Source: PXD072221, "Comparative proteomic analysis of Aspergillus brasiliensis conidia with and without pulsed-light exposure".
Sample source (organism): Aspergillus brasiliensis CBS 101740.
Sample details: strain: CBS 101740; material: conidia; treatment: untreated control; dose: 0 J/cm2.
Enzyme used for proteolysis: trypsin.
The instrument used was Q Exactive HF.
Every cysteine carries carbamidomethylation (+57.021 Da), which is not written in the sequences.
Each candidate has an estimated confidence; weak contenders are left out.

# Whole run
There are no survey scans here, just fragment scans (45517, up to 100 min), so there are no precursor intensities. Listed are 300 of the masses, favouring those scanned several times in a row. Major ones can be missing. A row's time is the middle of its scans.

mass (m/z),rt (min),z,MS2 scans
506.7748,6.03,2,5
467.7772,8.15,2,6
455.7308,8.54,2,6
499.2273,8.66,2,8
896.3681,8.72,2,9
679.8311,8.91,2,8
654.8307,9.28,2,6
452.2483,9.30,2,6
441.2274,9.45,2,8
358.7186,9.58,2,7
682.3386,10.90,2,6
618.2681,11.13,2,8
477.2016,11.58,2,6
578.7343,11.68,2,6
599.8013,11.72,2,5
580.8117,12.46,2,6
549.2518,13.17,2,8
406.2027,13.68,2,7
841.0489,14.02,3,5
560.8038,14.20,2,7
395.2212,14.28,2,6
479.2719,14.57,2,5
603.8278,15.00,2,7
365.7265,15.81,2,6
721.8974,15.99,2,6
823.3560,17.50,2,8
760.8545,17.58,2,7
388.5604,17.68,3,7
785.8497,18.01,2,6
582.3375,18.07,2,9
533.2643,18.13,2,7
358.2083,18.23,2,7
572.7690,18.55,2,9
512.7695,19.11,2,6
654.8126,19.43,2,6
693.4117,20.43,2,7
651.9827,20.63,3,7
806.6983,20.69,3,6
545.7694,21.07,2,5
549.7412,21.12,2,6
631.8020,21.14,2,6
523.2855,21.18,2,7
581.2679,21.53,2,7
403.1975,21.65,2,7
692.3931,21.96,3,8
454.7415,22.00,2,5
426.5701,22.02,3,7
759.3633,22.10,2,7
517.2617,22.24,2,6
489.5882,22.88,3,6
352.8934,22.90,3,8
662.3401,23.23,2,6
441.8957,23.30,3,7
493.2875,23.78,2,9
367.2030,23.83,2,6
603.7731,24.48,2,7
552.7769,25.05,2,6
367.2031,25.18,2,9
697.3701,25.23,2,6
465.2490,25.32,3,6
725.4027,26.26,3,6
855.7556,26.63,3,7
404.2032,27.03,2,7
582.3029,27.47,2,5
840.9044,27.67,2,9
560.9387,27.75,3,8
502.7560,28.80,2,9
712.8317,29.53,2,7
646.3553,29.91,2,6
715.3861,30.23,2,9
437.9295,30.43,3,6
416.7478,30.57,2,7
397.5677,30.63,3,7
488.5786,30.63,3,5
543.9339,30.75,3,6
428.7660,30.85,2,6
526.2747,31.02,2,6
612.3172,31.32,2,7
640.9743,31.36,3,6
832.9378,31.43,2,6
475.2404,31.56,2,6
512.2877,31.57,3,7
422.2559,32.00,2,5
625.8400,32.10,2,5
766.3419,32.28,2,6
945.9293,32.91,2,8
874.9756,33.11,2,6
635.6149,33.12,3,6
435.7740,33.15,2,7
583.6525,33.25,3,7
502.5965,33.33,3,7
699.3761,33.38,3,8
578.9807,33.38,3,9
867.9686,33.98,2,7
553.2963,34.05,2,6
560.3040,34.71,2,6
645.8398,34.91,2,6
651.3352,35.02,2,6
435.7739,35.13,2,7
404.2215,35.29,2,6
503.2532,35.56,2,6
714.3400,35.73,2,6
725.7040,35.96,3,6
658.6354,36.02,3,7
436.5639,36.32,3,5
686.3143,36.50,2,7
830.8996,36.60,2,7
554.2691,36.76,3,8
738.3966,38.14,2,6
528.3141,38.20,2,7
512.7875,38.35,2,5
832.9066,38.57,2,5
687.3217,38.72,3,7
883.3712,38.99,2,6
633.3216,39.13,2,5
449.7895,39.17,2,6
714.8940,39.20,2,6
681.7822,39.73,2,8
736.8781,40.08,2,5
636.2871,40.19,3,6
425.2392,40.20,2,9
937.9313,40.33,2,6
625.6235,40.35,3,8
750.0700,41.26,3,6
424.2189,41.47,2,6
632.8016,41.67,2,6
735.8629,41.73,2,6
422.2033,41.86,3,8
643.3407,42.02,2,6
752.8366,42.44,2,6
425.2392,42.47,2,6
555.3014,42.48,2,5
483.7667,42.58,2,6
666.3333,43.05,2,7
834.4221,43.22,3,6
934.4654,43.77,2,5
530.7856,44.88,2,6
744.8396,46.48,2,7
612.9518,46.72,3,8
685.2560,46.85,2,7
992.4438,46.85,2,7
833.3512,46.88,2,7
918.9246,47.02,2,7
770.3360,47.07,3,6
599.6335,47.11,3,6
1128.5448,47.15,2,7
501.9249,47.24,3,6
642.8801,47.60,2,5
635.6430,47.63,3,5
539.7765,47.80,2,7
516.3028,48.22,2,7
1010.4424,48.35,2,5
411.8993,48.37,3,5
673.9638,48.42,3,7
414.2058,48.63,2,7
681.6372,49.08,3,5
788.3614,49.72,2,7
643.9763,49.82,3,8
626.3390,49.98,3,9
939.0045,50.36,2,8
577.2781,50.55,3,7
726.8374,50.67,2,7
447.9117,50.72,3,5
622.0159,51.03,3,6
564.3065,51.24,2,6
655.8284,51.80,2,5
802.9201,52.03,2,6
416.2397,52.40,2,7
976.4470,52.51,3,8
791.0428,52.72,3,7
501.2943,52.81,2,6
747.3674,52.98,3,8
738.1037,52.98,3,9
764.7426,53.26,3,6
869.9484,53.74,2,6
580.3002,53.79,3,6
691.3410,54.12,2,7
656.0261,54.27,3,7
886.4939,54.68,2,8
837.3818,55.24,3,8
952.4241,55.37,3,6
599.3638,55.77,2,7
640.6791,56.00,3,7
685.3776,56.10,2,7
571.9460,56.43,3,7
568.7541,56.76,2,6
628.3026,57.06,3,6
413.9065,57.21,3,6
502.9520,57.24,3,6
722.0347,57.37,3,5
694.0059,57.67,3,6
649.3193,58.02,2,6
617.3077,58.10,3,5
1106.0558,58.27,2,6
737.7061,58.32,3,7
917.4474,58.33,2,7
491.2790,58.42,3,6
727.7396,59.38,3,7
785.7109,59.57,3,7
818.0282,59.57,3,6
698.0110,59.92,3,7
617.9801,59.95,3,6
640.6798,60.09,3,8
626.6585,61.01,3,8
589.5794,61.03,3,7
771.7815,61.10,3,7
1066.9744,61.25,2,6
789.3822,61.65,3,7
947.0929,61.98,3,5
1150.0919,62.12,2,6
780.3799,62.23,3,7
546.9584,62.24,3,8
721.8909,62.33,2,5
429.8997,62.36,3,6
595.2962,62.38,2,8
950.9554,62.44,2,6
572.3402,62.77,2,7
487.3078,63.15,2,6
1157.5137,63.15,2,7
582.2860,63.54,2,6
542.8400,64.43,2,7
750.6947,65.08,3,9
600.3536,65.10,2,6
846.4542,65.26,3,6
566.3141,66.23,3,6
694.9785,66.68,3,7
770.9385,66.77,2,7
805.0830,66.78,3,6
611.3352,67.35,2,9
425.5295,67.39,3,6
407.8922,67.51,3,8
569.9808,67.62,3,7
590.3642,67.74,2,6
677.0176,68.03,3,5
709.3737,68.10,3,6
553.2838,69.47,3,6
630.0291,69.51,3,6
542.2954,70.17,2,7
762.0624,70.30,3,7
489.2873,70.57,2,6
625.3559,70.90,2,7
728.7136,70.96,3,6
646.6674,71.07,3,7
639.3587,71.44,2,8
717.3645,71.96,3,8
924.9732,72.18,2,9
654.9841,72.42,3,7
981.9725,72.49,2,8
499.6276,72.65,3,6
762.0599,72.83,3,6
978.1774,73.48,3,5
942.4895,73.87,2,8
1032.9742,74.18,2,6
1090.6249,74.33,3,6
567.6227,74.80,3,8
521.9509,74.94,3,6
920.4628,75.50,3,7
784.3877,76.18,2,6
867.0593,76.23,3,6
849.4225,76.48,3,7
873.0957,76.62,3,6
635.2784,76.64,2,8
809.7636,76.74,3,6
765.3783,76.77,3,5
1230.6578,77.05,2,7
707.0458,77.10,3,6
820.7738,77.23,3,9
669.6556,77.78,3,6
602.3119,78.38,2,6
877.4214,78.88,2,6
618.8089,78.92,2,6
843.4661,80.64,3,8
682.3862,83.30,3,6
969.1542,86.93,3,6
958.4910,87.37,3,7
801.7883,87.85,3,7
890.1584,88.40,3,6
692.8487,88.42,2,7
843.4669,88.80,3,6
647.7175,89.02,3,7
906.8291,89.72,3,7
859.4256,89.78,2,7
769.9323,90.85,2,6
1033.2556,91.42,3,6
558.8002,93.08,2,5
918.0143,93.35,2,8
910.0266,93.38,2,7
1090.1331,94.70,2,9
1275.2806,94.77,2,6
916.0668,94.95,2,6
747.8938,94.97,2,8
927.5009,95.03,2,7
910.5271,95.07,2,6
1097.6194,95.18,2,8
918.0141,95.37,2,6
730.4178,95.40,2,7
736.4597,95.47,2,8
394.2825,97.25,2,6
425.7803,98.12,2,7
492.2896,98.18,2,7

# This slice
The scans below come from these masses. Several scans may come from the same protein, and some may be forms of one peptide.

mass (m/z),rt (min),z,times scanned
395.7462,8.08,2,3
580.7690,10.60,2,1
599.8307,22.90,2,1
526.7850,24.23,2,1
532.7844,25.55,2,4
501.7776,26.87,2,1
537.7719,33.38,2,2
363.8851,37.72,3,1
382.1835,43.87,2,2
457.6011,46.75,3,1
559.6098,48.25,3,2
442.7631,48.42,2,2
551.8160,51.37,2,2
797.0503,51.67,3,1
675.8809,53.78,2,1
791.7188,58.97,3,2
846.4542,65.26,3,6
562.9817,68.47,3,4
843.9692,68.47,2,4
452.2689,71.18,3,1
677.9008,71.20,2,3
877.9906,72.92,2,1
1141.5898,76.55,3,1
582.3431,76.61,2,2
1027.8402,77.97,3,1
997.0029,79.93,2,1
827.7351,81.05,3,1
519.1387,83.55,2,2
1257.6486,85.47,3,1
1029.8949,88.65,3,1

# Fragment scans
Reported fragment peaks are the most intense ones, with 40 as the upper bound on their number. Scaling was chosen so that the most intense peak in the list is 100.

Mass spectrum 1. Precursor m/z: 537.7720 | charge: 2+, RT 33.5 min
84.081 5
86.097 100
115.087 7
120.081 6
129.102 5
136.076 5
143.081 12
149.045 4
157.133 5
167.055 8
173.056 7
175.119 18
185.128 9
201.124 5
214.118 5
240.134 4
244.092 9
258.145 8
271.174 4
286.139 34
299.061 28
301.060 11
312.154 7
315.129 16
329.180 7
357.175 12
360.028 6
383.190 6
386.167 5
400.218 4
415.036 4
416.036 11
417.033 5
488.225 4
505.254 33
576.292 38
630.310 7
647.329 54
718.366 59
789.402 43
Peptide call: GDIAAAAGCLR, 99%
Peak annotations:
86.097: imm. L/I
115.087: internal-AA-CO
143.081: internal-AA
157.133: internal-IA-CO
173.056: b_2
175.119: y_1
185.128: internal-IA
214.118: internal-AAA
258.145: a_3
271.174: y_2-NH3
286.139: b_3
329.180: a_4
357.175: b_4
488.225: y_4-NH3
505.254: y_4
576.292: y_5
647.329: y_6
718.366: y_7
789.402: y_8

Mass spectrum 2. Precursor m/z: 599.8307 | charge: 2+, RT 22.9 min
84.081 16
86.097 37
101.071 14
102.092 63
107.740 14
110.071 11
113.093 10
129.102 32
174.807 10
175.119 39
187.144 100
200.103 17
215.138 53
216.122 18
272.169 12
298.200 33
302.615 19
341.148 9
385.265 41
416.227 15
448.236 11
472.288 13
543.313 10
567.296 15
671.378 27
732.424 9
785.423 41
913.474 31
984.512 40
Peptide call: TLAQNAGASPIR, 99%
Peak annotations:
86.097: imm. L/I
101.071: imm. Q
175.119: y_1
187.144: a_2
200.103: internal-AQ
215.138: b_2
448.236: y_9-H2O++
472.288: y_4
671.378: y_7
785.423: y_8
913.474: y_9
984.512: y_10

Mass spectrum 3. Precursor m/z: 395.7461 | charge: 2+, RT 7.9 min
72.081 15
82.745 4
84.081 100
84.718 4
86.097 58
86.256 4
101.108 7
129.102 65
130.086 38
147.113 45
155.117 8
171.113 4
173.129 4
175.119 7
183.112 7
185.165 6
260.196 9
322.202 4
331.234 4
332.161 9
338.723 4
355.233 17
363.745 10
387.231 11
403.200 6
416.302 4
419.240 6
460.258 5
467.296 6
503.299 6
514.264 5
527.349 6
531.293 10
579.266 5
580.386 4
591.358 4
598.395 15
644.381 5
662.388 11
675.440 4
Peptide call: unassigned

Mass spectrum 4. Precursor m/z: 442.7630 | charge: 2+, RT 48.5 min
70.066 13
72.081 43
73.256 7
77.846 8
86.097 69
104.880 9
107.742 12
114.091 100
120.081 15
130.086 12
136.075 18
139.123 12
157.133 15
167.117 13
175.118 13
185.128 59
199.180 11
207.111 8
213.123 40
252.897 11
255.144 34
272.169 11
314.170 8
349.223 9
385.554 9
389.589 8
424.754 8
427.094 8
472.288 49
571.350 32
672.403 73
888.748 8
Peptide call: ALEVSIPR, 99%
Peak annotations:
70.066: imm. P
72.081: imm. V
86.097: imm. L/I
157.133: a_2
167.117: b_2-H2O
175.118: y_1
185.128: b_2
255.144: y_2-NH3
272.169: y_2
314.170: b_3
472.288: y_4
571.350: y_5

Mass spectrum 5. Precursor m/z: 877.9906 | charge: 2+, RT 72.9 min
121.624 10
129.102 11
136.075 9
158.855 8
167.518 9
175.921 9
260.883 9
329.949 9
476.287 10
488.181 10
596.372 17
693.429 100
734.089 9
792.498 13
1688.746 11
Peptide call: ETGATATALFVPPPLAAK, 60%
Peak annotations:
129.102: y_1-H2O
476.287: internal-PPPLA
596.372: y_6
693.429: y_7
792.498: y_8

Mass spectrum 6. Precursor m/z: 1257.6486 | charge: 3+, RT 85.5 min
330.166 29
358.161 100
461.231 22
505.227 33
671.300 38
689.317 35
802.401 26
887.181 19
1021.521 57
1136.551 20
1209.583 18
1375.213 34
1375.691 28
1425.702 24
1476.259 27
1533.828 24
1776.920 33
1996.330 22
Peptide call: [Acetyl]-SDLFTTITTPNNVKYEQPLGLFIDGEFVKGAEGK, 60%
Peak annotations:
330.166: a_3
358.161: b_3
461.231: y_5
505.227: b_4
689.317: b_6-H2O
802.401: b_7-H2O
1021.521: y_10
1136.551: y_11
1375.213: y_25++
1375.691: b_24++
1425.702: y_26++
1476.259: y_27++
1776.920: y_17

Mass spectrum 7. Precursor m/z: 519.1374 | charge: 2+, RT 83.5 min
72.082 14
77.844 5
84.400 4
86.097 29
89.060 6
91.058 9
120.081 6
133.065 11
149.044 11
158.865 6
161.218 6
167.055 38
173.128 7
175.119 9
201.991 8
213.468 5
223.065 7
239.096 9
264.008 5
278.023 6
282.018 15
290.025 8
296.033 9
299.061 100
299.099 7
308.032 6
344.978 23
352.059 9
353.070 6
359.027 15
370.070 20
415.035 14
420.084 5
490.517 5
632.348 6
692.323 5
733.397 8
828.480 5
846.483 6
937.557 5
Peptide call: none found

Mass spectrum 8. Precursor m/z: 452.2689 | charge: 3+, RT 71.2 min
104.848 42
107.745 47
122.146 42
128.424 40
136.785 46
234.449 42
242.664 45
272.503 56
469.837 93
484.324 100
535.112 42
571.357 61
Peptide call: LTLVEDISPIVR, 60%
Peak annotations:
242.664: y_4++
484.324: y_4
571.357: y_5

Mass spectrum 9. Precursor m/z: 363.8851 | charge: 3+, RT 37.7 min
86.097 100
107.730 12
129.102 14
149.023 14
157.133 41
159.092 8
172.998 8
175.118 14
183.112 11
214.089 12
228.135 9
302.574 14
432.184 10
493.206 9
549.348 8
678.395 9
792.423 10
Peptide call: ALLNEFVKR, 98%
Peak annotations:
86.097: imm. L/I
157.133: a_2
175.118: y_1
228.135: internal-LN
549.348: y_4
678.395: y_5
792.423: y_6

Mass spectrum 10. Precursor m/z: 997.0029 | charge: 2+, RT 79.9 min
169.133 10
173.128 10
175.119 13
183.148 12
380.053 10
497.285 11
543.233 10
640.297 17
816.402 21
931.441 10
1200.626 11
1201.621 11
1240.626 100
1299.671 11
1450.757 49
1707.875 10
Peptide call: LDGEQPIPVLDFGDAGPPR, 90%
Peak annotations:
175.119: y_1
497.285: y_5
543.233: b_5
640.297: b_6
816.402: y_8
931.441: y_9
1240.626: y_12
1450.757: y_14
1707.875: y_16

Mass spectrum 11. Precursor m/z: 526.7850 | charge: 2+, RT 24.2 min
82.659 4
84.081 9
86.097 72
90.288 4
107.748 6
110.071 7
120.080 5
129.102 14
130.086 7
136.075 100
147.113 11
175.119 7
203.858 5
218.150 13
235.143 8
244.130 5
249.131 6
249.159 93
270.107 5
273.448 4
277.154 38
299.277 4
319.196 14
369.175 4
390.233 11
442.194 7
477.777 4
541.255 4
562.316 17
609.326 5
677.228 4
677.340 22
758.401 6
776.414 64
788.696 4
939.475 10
Peptide call: LYVDTAATAK, 99%
Peak annotations:
84.081: imm. K-NH3
86.097: imm. L/I
129.102: y_1-H2O
130.086: y_1-NH3
136.075: imm. Y
147.113: y_1
218.150: y_2
244.130: internal-TAA
249.159: a_2
277.154: b_2
319.196: y_3
390.233: y_4
562.316: y_6
677.340: y_7
758.401: y_8-H2O
776.414: y_8
939.475: y_9

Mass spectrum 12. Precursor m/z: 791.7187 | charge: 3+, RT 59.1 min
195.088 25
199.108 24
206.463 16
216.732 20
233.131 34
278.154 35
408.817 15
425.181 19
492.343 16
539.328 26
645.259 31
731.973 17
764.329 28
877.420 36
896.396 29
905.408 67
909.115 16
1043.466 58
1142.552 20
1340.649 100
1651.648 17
Peptide call: HGTEGYFIKPTVFTDVTSDMK, 90%
Peak annotations:
195.088: b_2
199.108: internal-PT
278.154: y_2
425.181: b_4
645.259: b_6
877.420: a_8
896.396: y_8
905.408: b_8
1043.466: y_9
1142.552: y_10
1340.649: y_12

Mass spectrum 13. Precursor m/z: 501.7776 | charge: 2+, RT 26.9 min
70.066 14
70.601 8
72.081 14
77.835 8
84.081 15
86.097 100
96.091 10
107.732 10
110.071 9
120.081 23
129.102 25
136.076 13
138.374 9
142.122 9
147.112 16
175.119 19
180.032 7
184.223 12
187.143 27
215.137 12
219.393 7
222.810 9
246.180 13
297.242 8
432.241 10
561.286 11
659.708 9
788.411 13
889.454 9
Peptide call: unassigned

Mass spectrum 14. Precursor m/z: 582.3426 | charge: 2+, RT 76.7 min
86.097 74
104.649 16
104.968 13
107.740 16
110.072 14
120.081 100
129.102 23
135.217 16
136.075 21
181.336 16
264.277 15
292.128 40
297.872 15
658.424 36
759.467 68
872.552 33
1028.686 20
Peptide call: SGFITSLIIGR, 90%
Peak annotations:
86.097: imm. L/I
120.081: imm. F
292.128: b_3
658.424: y_6
759.467: y_7
872.552: y_8

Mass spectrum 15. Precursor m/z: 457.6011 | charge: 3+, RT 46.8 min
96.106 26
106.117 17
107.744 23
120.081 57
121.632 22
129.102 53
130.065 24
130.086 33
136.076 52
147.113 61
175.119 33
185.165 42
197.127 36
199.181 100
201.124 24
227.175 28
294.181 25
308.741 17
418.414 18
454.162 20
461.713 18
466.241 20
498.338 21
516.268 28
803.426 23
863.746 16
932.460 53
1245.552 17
Peptide call: LLLVEEELREK, 99%
Peak annotations:
129.102: y_1-H2O
130.086: y_1-NH3
147.113: y_1
199.181: a_2
227.175: b_2
516.268: y_8++
803.426: y_6
932.460: y_7

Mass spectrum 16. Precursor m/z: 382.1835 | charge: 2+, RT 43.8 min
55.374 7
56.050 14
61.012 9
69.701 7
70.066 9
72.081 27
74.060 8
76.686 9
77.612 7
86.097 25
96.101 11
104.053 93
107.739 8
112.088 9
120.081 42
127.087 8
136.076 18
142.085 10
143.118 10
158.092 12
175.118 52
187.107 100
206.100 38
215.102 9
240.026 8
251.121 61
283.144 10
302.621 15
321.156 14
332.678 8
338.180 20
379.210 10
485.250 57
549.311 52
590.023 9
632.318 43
Peptide call: not identified

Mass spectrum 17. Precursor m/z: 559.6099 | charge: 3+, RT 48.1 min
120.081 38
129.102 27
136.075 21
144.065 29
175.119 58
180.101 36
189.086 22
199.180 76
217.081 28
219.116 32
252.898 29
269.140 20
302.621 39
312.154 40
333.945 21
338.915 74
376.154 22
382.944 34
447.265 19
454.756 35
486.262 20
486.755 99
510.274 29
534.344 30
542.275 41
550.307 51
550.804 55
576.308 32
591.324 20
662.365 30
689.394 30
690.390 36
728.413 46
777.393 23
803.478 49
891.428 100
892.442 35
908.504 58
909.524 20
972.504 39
Peptide call: DTLM[Oxidation]VEPM[Oxidation]GHFVIR, 90%
Peak annotations:
120.081: imm. F
175.119: y_1
189.086: a_2
217.081: b_2
312.154: b_3-H2O
376.154: internal-M[Oxidation]VE
454.756: y_8-CH4SO++
486.755: y_8++
534.344: y_4
542.275: y_9-H2O++
728.413: y_6
908.504: y_8-CH4SO
972.504: y_8
Likely co-fragmented peptide: LLNDAMTLAR, 2+, precursor 559.31. Ions: y_5 591.324, y_6 662.365, y_7 777.393, y_8 891.428

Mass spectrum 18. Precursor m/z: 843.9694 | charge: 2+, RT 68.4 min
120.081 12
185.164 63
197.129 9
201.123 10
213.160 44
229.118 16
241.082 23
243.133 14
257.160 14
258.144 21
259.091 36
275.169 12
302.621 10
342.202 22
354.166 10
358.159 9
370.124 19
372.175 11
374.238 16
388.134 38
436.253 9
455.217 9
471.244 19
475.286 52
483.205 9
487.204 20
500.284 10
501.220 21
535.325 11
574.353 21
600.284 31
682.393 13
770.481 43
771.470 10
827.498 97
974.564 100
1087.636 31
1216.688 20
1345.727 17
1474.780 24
Peptide call: IVEEEIFGPVVTVQK, 99%
Peak annotations:
120.081: imm. F
185.164: a_2
197.129: internal-PV
201.123: internal-VT
213.160: b_2
229.118: internal-VE
241.082: internal-EE-H2O
243.133: internal-EI
257.160: y_2-H2O
258.144: y_2-NH3
259.091: internal-EE
275.169: y_2
342.202: b_3
354.166: internal-EEI-H2O
358.159: internal-VEE
370.124: internal-EEE-H2O
372.175: internal-EEI
374.238: y_3
388.134: internal-EEE
471.244: b_4
475.286: y_4
487.204: internal-VEEE
501.220: internal-EEEI
535.325: y_10-H2O++
574.353: y_5
600.284: b_5
770.481: y_7
827.498: y_8
974.564: y_9
1087.636: y_10
1216.688: y_11
1345.727: y_12
1474.780: y_13

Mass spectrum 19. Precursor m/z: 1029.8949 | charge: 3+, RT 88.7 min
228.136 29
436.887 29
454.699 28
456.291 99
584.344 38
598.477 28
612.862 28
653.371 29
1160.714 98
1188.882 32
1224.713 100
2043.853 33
Peptide call: LTLNNIPSTSDFLSSTGLPLGM[Oxidation]ILQPLAR with an M+2 precursor, 55%
Peak annotations:
228.136: internal-LN
456.291: y_4
584.344: y_5
612.862: y_11++
1160.714: y_11-CH4SO
1224.713: y_11

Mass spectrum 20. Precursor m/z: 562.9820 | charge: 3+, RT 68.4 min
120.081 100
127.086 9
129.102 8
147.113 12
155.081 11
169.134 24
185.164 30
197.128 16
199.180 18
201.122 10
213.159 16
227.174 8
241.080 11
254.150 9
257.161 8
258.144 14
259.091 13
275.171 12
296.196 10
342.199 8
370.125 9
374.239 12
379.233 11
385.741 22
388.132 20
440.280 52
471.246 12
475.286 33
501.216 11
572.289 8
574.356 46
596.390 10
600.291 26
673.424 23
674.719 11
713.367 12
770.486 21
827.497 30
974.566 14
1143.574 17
Same neutral mass as scan 18, in a different charge state and at about the same time. Shared peaks include that scan's b_4, b_5, y_2, y_3, y_4, y_5, y_8 and y_9.
Peptide call: IVEEEIFGPVVTVQK, 99%
Peak annotations:
120.081: imm. F
127.086: internal-GP-CO
129.102: y_1-H2O
147.113: y_1
155.081: internal-GP
169.134: internal-PV-CO
185.164: a_2
197.128: internal-PV
201.122: internal-VT
213.159: b_2
241.080: internal-EE-H2O
254.150: internal-GPV
257.161: y_2-H2O
258.144: y_2-NH3
259.091: internal-EE
275.171: y_2
296.196: internal-PVV
342.199: b_3
370.125: internal-EEE-H2O
374.239: y_3
385.741: y_7++
388.132: internal-EEE
471.246: b_4
475.286: y_4
501.216: internal-EEEI
572.289: a_5
574.356: y_5
600.291: b_5
673.424: y_6
713.367: b_6
827.497: y_8
974.566: y_9

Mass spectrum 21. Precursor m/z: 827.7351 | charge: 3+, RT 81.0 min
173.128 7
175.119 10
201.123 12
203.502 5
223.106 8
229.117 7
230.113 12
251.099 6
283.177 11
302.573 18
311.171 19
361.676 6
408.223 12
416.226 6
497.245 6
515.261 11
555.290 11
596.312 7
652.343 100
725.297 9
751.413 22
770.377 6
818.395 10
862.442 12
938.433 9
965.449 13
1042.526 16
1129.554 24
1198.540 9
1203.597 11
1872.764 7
Peptide call: AGTVWVNSYNM[Oxidation]LSYQVPFGGFK, 90%
Peak annotations:
173.128: internal-TV-CO
201.123: internal-TV
230.113: b_3
311.171: b_4-H2O
408.223: y_4
497.245: b_5-H2O
515.261: b_5
555.290: y_5
596.312: b_6-H2O
652.343: y_6
751.413: y_7
862.442: y_8-NH3
1042.526: y_9
1129.554: y_10

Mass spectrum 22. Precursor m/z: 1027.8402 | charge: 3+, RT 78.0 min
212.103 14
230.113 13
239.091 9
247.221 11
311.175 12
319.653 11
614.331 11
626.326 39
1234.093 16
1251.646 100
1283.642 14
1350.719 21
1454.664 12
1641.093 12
Peptide call: AGTVWVNSYNM[Oxidation]LSYQVPFGGFKESGIGR with an M+1 precursor, 60%
Peak annotations:
212.103: b_3-H2O
230.113: b_3
311.175: b_4-H2O
614.331: b_6
626.326: y_12++
1234.093: y_22++
1251.646: y_12
1283.642: y_23++
1350.719: y_13

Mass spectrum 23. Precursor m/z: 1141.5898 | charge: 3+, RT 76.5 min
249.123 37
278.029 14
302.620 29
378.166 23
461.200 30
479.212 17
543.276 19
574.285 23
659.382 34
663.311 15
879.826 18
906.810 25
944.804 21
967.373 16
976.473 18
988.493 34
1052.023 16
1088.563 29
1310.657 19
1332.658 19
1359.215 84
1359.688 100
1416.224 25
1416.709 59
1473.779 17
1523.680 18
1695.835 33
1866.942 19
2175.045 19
Peptide call: TFETINPSTEKPIVAVYEASEKDVDTAVAAAR, 90%
Peak annotations:
249.123: b_2
378.166: b_3
461.200: b_4-H2O
479.212: b_4
543.276: internal-PSTEK
574.285: b_5-H2O
659.382: y_7
988.493: y_10
1310.657: y_25++
1332.658: y_13
1359.215: y_26++
1416.224: y_27++
1695.835: y_16

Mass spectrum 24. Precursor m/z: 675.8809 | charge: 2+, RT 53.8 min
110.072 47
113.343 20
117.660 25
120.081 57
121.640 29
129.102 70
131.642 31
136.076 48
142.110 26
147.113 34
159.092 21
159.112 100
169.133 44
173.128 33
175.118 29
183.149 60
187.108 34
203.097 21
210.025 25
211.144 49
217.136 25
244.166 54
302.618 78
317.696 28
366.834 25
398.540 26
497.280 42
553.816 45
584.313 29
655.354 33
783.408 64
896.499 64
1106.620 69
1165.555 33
Peptide call: LMPLLQASPGPAR, 99%
Peak annotations:
175.118: y_1
217.136: a_2
497.280: y_5
553.816: y_11++
584.313: y_6
655.354: y_7
783.408: y_8
896.499: y_9
1106.620: y_11

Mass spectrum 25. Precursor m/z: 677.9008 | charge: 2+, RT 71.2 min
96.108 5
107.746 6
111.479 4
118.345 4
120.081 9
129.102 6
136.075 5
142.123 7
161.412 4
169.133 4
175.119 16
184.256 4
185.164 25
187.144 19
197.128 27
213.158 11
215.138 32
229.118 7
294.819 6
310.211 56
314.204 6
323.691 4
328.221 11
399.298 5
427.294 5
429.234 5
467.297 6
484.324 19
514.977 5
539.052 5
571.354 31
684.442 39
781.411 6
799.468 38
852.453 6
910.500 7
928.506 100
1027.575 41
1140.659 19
Peptide call: LTLVEDISPIVR, 99%
Peak annotations:
175.119: y_1
185.164: internal-LV-CO
187.144: a_2
197.128: b_2-H2O
213.158: internal-LV
215.138: b_2
229.118: internal-VE
310.211: b_3-H2O
314.204: internal-TLV
328.221: b_3
399.298: a_4
427.294: b_4
467.297: y_4-NH3
484.324: y_4
571.354: y_5
684.442: y_6
799.468: y_7
910.500: y_8-H2O
928.506: y_8
1027.575: y_9
1140.659: y_10

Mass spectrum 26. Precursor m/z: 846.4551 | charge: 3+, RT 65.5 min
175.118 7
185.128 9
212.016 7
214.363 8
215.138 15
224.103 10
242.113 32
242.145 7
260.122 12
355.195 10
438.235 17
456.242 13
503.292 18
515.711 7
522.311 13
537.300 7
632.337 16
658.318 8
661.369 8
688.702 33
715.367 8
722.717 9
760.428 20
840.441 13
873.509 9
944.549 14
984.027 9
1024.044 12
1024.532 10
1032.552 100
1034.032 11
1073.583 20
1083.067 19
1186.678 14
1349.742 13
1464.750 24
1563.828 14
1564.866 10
Peptide call: LVAYERLVELFSPASPHHSLNR with an M+2 precursor, 60%
Peak annotations:
175.118: y_1
537.300: b_9++
715.367: b_6-NH3
944.549: b_8
1024.044: b_18++
1073.583: b_9
1186.678: b_10

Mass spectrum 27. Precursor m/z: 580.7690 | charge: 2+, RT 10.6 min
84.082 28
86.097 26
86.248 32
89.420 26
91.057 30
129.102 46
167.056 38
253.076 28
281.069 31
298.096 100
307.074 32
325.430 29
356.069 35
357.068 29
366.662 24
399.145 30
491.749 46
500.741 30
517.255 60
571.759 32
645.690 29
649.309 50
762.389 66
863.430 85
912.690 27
Peptide call: CHTILNCSR, 90%
Peak annotations:
86.097: imm. L/I
298.096: b_2
399.145: b_3
491.749: y_8-H2O++
571.759: parent-H2O++
649.309: y_5
762.389: y_6
863.430: y_7

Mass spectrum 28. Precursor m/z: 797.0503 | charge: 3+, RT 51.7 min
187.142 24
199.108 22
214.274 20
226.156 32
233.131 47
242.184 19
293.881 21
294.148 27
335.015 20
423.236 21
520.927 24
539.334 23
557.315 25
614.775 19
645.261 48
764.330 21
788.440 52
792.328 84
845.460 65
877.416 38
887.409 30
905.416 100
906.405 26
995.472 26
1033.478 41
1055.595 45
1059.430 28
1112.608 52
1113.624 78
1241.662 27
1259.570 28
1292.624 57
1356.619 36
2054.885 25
Compared with scan 12, this peptide measures about 15.99 Da heavier. The peaks in common include that scan's b_6 and b_8. Moved by the same mass: scan 12's y_2 to 294.148, y_12 to 1356.619.
Peptide call: HGTEGYFIKPTVFTDVTSDM[Oxidation]K, 90%
Peak annotations:
294.148: y_2
645.261: b_6
764.330: a_7
792.328: b_7
877.416: a_8
887.409: b_8-H2O
905.416: b_8
1259.570: y_11
1292.624: y_12-CH4SO
1356.619: y_12

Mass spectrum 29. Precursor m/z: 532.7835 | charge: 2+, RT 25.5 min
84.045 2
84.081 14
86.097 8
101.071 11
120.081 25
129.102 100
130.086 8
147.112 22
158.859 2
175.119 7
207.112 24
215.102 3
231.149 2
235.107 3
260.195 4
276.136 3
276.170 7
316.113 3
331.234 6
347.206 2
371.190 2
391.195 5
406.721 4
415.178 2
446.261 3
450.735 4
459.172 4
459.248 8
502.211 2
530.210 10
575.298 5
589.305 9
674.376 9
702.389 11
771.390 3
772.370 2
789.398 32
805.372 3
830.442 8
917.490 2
Peptide call: FKDVEDAIK, 99%
Peak annotations:
84.045: imm. E-H2O
84.081: imm. K-NH3
86.097: imm. L/I
120.081: imm. F
129.102: y_1-H2O
130.086: y_1-NH3
147.112: y_1
215.102: internal-DV
260.195: y_2
276.170: b_2
316.113: internal-EDA
331.234: y_3
391.195: b_3
415.178: internal-VEDA
446.261: y_4
459.172: internal-DVED
459.248: y_8++
575.298: y_5
674.376: y_6
771.390: y_7-H2O
772.370: y_7-NH3
789.398: y_7
805.372: b_7
917.490: y_8

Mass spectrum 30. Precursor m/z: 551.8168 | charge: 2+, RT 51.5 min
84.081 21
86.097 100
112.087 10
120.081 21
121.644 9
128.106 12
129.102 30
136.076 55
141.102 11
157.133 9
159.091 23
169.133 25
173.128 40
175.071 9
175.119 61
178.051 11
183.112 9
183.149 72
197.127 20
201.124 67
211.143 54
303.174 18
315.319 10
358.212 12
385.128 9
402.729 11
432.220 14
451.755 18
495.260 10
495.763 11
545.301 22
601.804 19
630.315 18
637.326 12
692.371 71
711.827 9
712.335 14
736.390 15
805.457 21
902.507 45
Peptide call: VTPLFLEQR, 99%
Peak annotations:
86.097: imm. L/I
112.087: imm. R-NH3
120.081: imm. F
173.128: a_2
175.119: y_1
183.112: b_2-H2O
183.149: internal-PL-CO
201.124: b_2
211.143: internal-PL
303.174: y_2
358.212: internal-PLF
432.220: y_3
451.755: y_7++
545.301: y_4
692.371: y_5
805.457: y_6
902.507: y_7

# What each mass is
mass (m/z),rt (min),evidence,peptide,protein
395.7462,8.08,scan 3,unassigned,-
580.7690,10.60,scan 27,CHTILNCSR,"Succinate dehydrogenase [ubiquinone] iron-sulfur subunit, mitochondrial (A0A1L9UZM1)"
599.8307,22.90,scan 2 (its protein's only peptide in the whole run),TLAQNAGASPIR,T-complex protein 1 subunit gamma (A0A1L9UWE8) (rests on one peptide)
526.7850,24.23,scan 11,LYVDTAATAK,6-methylsalicylate decarboxylase (A0A1L9U3N5)
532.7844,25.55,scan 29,FKDVEDAIK,Aldehyde dehydrogenase (A0A1L9UPC5)
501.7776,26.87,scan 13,unassigned,-
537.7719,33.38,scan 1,GDIAAAAGCLR,Aldehyde dehydrogenase (A0A1L9UPC5)
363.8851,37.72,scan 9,ALLNEFVKR,"Succinate--CoA ligase [ADP-forming] subunit alpha, mitochondrial (A0A1L9UAY3)"
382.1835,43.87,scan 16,unassigned,-
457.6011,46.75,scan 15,LLLVEEELREK,Very long-chain fatty acid transport protein (A0A1L9UMP3)
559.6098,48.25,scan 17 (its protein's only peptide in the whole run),DTLM[Oxidation]VEPM[Oxidation]GHFVIR,Uncharacterized protein (A0A1L9UZX1) (rests on one peptide)
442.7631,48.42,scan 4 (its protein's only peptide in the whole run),ALEVSIPR,Ras-GEF domain-containing protein (A0A1L9UWA3) (rests on one peptide)
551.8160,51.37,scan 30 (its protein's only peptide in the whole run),VTPLFLEQR,Zn(2)-C6 fungal-type domain-containing protein (A0A1L9UQG1) (rests on one peptide)
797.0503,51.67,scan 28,HGTEGYFIKPTVFTDVTSDM[Oxidation]K,Aldehyde dehydrogenase (A0A1L9UPC5)
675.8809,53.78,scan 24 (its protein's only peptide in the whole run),LMPLLQASPGPAR,Short-chain dehydrogenases/reductase (A0A1L9UDW8) (rests on one peptide)
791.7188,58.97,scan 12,HGTEGYFIKPTVFTDVTSDMK,Aldehyde dehydrogenase (A0A1L9UPC5)
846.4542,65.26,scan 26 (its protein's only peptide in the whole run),LVAYERLVELFSPASPHHSLNR with an M+2 precursor (uncertain),"6-phosphogluconate dehydrogenase NADP-binding domain-containing protein (A0A1L9UXP8), if the peptide is right (rests on one peptide)"
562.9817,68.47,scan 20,IVEEEIFGPVVTVQK,Aldehyde dehydrogenase (A0A1L9UPC5)
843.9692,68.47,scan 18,IVEEEIFGPVVTVQK,Aldehyde dehydrogenase (A0A1L9UPC5)
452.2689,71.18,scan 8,LTLVEDISPIVR (uncertain),"Short-chain dehydrogenase (A0A1L9UE14), if the peptide is right"
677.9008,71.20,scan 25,LTLVEDISPIVR,Short-chain dehydrogenase (A0A1L9UE14)
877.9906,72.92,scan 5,ETGATATALFVPPPLAAK (uncertain),"Succinate--CoA ligase [ADP-forming] subunit alpha, mitochondrial (A0A1L9UAY3), if the peptide is right"
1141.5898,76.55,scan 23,TFETINPSTEKPIVAVYEASEKDVDTAVAAAR,Aldehyde dehydrogenase (A0A1L9UPC5)
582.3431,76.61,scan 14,SGFITSLIIGR,Very long-chain fatty acid transport protein (A0A1L9UMP3)
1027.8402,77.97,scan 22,AGTVWVNSYNM[Oxidation]LSYQVPFGGFKESGIGR with an M+1 precursor (uncertain),"Aldehyde dehydrogenase (A0A1L9UPC5), if the peptide is right"
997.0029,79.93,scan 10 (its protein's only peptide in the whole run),LDGEQPIPVLDFGDAGPPR,Sec23/Sec24 family protein (A0A1L9UJW3) (rests on one peptide)
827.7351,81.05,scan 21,AGTVWVNSYNM[Oxidation]LSYQVPFGGFK,Aldehyde dehydrogenase (A0A1L9UPC5)
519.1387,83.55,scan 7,unassigned,-
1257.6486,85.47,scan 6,[Acetyl]-SDLFTTITTPNNVKYEQPLGLFIDGEFVKGAEGK (uncertain),"Aldehyde dehydrogenase (A0A1L9UPC5), if the peptide is right"
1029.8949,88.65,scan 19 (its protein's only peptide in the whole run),LTLNNIPSTSDFLSSTGLPLGM[Oxidation]ILQPLAR with an M+2 precursor (uncertain),"Sec23/Sec24 family protein (A0A1L9UJW3), if the peptide is right (rests on one peptide)"

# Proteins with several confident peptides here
- Scans 1, 12, 18, 20, 21, 23, 28 and 29: 6 peptides of Aldehyde dehydrogenase (ASPBRDRAFT_194438, A0A1L9UPC5). These scans cover residues 36-67, 117-127, 371-415 and 445-466 of its 497 residues. Scans 6 and 22 may belong here too.
- Scans 14 and 15: 2 peptides of Very long-chain fatty acid transport protein (ASPBRDRAFT_124474, A0A1L9UMP3). These scans cover residues 557-567 and 798-808 of its 1052 residues.